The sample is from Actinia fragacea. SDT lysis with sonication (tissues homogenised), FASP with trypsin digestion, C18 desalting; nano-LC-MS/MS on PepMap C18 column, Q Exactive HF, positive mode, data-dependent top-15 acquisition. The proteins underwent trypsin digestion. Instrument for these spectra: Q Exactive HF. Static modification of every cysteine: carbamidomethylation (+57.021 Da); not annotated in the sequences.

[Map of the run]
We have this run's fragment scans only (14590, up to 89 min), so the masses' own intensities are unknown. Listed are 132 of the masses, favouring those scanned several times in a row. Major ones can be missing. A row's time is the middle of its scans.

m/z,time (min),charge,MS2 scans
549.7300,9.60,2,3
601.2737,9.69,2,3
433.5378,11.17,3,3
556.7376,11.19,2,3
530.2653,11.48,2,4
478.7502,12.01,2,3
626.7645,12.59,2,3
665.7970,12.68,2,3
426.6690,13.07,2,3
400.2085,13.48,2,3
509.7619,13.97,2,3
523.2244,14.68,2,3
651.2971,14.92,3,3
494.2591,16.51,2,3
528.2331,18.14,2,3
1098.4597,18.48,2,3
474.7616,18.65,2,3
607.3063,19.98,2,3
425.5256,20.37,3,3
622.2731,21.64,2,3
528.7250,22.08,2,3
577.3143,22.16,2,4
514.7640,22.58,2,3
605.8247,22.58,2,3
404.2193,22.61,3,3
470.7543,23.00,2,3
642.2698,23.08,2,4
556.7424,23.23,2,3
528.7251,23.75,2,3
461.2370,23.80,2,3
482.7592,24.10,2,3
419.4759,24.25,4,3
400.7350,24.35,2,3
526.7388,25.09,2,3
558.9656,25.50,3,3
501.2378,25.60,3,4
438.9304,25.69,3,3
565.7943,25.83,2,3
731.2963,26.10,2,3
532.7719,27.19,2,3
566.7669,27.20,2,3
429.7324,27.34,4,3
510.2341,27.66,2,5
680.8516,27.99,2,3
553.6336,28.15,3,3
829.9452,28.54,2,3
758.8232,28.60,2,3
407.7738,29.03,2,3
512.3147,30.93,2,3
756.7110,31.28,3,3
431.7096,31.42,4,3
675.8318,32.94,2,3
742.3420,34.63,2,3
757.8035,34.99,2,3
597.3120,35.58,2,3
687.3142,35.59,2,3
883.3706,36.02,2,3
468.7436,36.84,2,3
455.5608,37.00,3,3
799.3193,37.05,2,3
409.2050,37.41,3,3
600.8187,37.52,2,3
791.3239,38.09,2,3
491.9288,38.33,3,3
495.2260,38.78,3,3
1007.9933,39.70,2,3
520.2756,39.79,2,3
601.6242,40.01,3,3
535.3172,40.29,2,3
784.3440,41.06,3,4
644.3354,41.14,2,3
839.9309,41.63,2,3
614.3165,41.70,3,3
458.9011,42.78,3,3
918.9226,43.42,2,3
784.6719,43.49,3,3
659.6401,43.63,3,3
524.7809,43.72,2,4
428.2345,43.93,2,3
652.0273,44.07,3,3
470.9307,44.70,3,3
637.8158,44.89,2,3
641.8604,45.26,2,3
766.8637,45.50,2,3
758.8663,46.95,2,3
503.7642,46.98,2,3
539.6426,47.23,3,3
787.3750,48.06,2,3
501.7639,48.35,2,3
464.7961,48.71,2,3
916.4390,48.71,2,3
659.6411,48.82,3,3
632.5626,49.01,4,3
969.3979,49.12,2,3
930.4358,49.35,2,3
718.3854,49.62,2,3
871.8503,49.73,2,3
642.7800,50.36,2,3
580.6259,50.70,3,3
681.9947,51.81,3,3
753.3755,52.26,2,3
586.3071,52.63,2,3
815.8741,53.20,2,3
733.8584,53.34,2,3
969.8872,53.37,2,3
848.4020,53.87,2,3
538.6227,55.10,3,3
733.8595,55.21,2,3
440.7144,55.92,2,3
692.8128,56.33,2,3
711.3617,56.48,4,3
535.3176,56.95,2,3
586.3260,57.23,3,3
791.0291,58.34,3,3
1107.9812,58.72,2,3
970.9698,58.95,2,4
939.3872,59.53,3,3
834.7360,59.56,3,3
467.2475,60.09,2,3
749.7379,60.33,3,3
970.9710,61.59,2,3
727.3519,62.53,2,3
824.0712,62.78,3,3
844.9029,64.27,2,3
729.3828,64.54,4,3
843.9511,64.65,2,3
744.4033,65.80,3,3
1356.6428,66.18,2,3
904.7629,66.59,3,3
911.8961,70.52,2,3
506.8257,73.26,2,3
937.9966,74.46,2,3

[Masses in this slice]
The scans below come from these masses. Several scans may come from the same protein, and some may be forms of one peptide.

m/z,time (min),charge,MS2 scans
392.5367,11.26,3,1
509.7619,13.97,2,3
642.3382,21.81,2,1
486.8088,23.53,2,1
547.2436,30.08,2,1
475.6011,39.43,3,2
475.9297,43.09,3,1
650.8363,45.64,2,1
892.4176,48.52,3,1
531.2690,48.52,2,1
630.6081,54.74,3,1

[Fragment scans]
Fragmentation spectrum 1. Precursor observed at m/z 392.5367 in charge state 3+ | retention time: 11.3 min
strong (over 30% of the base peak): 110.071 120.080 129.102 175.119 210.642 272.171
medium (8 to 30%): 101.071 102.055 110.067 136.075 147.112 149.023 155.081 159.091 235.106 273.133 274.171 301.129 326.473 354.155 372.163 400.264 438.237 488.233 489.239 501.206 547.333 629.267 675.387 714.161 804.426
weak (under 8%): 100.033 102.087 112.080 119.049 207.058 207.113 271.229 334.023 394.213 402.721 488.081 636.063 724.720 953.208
Matched peaks: Imm-Q 101.07, Imm-E 102.06, Imm-H 110.07, Imm-F 120.08, Imm-Y 136.08, y1 175.12, int. YA-28 207.11, int. YA 235.11, y2 272.17, a2 273.13, y4^2+ 274.17, b2 301.13, b3-18 354.16, b3 372.16, y6-17^2+ 394.21, y3 400.26, y6^2+ 402.72, y7^2+ 438.24, b4 501.21, y4 547.33, b5 629.27, y5 675.39, y6 804.43
Top candidate: HYAEQFKPR
Confidence: near certain

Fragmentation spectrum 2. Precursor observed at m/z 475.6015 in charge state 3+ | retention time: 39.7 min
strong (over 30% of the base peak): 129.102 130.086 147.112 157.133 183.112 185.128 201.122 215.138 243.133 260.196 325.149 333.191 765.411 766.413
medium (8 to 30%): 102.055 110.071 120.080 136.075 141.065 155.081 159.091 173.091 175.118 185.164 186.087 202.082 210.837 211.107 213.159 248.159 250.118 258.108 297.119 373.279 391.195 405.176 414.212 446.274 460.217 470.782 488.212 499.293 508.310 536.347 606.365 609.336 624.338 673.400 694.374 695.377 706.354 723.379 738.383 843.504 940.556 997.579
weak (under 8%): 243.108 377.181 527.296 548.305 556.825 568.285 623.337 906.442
Matched peaks: Imm-E 102.06, Imm-H 110.07, y1-18 129.10, y1-17 130.09, Imm-Y 136.08, y1 147.11, a2 215.14, int. ANG 243.11, b2 243.13, y2 260.20, y3 373.28, int. LHY 414.21, y8^2+ 470.78, y9^2+ 499.29, int. LHYI 527.30, y4 536.35, int. PGLHY 568.29, y5 673.40, y7 843.50, y8 940.56, y9 997.58
Top candidate: LEANGPGLHYILK
Confidence: near certain
Probable co-eluting peptide: ALAADFITK/2 at m/z 475.27, with b2 185.13, y2 248.16, y4 508.31, y5 623.34, y6 694.37, y7 765.41

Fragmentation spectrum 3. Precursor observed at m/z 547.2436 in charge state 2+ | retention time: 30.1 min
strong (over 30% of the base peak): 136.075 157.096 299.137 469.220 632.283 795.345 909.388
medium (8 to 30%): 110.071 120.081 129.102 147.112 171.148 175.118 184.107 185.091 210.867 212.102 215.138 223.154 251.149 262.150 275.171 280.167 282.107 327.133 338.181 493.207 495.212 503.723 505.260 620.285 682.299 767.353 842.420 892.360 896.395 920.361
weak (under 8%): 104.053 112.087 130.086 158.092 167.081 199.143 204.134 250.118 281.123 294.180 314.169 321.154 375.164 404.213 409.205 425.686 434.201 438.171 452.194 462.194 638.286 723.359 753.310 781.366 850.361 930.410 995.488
Matched peaks: Imm-M 104.05, Imm-R-17 112.09, Imm-Y 136.08, a2 157.10, y1-17 158.09, b2-18 167.08, y1 175.12, int. PN-28 184.11, b2 185.09, int. PN 212.10, b3-18 281.12, b3-17 282.11, b3 299.14, y2-17 321.15, int. YY 327.13, y2 338.18, int. PNY 375.16, a4 434.20, y3-17 452.19, b4 462.19, y3 469.22, y7-17^2+ 495.21, y7^2+ 503.72, y4 632.28, y5 795.35, y6-17 892.36, y6 909.39
Top candidate: SPNYYMYR
Confidence: near certain

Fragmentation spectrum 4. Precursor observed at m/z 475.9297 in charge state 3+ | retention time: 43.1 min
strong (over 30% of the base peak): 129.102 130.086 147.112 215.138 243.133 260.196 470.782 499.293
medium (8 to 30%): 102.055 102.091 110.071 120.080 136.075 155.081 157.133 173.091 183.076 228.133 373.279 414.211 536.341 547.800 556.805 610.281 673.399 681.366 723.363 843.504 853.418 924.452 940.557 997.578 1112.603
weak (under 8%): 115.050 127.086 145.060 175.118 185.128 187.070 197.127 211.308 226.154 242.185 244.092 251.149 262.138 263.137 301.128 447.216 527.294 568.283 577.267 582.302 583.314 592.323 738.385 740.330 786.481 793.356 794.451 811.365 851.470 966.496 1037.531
Against scan 2, this peptide measures about 0.98 Da heavier. Recurring here: scan 2's y3, y4, y5, y7, y8, y8^2+, y9 and y9^2+.
Matched peaks: Imm-E 102.06, Imm-H 110.07, int. GP-28 127.09, y1-18 129.10, y1-17 130.09, Imm-Y 136.08, y1 147.11, int. GP 155.08, int. AN(+0.98) 187.07, a2 215.14, y2-18 242.19, b2 243.13, int. AN(+0.98)G 244.09, int. LH 251.15, y2 260.20, int. HY 301.13, y3 373.28, int. LHY 414.21, y8^2+ 470.78, y9^2+ 499.29, int. LHYI 527.29, y4 536.34, y10^2+ 556.81, int. PGLHY 568.28, y11^2+ 592.32, y5 673.40, int. PGLHYI 681.37, y6 786.48, y7 843.50, y8 940.56, y9 997.58, y10 1112.60
Top candidate: LEAN(+0.98)GPGLHYILK
Confidence: near certain

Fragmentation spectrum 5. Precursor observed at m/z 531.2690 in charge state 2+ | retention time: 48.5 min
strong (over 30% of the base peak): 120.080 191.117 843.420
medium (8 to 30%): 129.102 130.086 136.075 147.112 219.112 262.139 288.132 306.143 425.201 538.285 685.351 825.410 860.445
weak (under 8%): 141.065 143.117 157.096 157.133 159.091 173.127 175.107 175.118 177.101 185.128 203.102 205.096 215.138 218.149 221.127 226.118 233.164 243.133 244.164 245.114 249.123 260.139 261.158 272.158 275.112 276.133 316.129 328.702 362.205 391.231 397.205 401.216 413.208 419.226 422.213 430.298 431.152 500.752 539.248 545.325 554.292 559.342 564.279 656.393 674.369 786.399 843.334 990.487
Matched peaks: Imm-F 120.08, y1-18 129.10, y1-17 130.09, Imm-Y 136.08, y1 147.11, int. FG-28 177.10, a2 191.12, int. FG 205.10, b2 219.11, int. TF-28 221.13, int. FL-28 233.16, y2-17 245.11, int. TF 249.12, int. FL 261.16, y2 262.14, b3 276.13, int. FGT-18 288.13, int. FGT 306.14, int. TFL 362.21, y7-18^2+ 413.21, int. GTFL 419.23, y7^2+ 422.21, y3 425.20, y4 538.29, int. FLYD 539.25, y5 685.35, y6 786.40, y7-18 825.41, y7 843.42, y8 990.49
Top candidate: AFGTFLYDK
Confidence: near certain

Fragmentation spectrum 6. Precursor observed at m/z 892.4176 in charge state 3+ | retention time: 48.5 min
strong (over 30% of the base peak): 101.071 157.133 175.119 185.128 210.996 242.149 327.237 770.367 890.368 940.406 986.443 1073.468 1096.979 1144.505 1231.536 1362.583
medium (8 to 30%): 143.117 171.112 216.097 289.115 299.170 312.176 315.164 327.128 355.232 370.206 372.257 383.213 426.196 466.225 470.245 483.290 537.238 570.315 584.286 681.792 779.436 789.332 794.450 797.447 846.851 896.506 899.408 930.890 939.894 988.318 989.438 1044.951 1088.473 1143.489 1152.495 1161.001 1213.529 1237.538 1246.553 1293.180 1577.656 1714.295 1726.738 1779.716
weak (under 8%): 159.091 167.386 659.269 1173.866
Matched peaks: none
Top candidate: no peptide assigned

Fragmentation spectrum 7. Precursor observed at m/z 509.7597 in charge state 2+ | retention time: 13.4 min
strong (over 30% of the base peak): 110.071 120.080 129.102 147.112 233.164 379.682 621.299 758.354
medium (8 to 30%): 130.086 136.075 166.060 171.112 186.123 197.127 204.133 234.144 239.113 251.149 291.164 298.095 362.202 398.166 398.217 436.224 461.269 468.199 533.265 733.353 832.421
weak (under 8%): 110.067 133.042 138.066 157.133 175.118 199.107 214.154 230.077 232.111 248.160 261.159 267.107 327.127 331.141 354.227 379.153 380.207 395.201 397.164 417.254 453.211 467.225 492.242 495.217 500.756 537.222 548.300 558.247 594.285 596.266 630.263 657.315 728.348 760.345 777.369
Matched peaks: Imm-H 110.07, Imm-F 120.08, y1-18 129.10, y1-17 130.09, Imm-C(cam) 133.04, y1 147.11, int. VA 171.11, y2-18 186.12, y2 204.13, a2 233.16, int. LH 251.15, b2 261.16, y3 291.16, int. HC 298.10, int. CVA 331.14, y4 362.20, y7^2+ 379.68, b3-18 380.21, int. HCV 397.16, b3 398.22, y8^2+ 436.22, y5 461.27, int. HCVA 468.20, precursor-18^2+ 500.76, b4 558.25, y6 621.30, b5 657.32, b6 728.35, y7 758.35
Top candidate: FLHCVASGK
Confidence: near certain

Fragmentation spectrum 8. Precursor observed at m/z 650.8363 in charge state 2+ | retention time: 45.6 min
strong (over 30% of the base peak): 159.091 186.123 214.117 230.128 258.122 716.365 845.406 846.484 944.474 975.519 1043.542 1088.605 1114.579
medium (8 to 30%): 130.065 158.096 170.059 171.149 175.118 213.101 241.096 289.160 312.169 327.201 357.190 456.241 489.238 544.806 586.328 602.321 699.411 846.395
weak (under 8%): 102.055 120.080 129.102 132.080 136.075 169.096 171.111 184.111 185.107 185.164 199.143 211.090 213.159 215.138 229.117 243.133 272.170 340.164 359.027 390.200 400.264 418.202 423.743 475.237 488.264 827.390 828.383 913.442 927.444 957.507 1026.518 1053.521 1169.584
Matched peaks: none
Top candidate: unknown

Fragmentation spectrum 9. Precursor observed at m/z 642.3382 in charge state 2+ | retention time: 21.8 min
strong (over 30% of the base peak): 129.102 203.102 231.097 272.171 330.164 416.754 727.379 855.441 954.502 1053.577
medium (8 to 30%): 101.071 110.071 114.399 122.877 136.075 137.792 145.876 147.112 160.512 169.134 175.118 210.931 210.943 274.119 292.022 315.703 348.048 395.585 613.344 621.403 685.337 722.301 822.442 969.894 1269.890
Matched peaks: none
Top candidate: none found

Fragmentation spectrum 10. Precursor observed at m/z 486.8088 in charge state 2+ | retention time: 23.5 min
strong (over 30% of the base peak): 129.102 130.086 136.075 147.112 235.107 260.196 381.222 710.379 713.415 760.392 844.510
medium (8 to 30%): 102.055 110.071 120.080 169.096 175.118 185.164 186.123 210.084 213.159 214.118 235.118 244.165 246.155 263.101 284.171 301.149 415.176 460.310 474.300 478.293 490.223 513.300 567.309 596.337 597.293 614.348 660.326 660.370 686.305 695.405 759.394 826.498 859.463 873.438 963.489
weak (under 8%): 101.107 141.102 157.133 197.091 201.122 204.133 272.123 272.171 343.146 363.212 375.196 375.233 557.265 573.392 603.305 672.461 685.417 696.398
Matched peaks: a1 101.11, y1-18 129.10, y1-17 130.09, y1 147.11, b2-17 169.10, b2 186.12, y2 260.20, int. GDV 272.12, b3 301.15, y4 460.31, precursor-17^2+ 478.29, b5 513.30, y5 573.39, b6-18 596.34, b6 614.35, y6 672.46, a7 685.42, b7-18 695.41, b7 713.42, b8 826.50, y8 844.51
Top candidate: KGDVLTVIK
Confidence: near certain

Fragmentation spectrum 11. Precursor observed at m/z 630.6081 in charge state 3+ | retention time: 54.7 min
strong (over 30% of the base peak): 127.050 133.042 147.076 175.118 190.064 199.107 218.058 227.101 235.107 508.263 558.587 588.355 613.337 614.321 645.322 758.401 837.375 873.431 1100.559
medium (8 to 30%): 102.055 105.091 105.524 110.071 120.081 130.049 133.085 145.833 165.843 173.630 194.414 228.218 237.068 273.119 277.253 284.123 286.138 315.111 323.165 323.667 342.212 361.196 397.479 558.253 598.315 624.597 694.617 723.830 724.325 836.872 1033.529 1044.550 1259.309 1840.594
Matched peaks: Imm-E 102.06, Imm-H 110.07, Imm-F 120.08, a1 133.04, y1 175.12, a2 190.06, int. PE-28 199.11, b2 218.06, int. PE 227.10, int. GPE 284.12, int. GLD 286.14, b3 315.11, y4^2+ 323.17, y2 361.20, y3 508.26, y14^3+ 558.25, y14^3+ M+1 558.59, precursor-18^3+ 624.60, y4 645.32, y12^2+ 723.83, y12^2+ M+1 724.33, y5 758.40, y14^2+ 836.87, y14^2+ M+1 837.38, y6 873.43, y9 1100.56
Top candidate: CGPEGCEGGLDLHFWR
Confidence: near certain

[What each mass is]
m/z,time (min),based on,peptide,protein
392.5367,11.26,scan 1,HYAEQFKPR,Testin-like isoform X1 (A0A6P8IH80)
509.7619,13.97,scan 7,FLHCVASGK,Fibronectin type III domain-containing protein-like (A0A6P8GZP3)
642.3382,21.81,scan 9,unknown,-
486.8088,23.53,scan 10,KGDVLTVIK,Adapter molecule crk-like (A0A6P8J5I7)
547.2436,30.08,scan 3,SPNYYMYR,Uncharacterized protein LOC116295620 isoform X3 (A0A6P8HSK9)
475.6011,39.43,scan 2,LEANGPGLHYILK,Fibronectin type III domain-containing protein-like (A0A6P8GZP3)
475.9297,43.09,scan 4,LEAN(+0.98)GPGLHYILK,Fibronectin type III domain-containing protein-like (A0A6P8GZP3)
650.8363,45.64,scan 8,unknown,-
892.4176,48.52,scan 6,unknown,-
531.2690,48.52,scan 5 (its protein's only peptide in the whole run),AFGTFLYDK,Sodium/potassium-transporting ATPase subunit beta-1-like (A0A6P8HFV6) (rests on one peptide)
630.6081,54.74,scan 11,CGPEGCEGGLDLHFWR,Testin-like isoform X1 (A0A6P8IH80)

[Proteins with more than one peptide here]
- Scans 1 and 11: 2 peptides of Testin-like isoform X1 (LOC116301239, A0A6P8IH80, Actinia tenebrosa). These scans cover residues 35-50 and 261-269 of its 393 residues.
- Scans 2, 4 and 7: 2 peptides of Fibronectin type III domain-containing protein-like (LOC116286544, A0A6P8GZP3, Actinia tenebrosa). These scans cover residues 263-271 and 759-771 of its 1283 residues.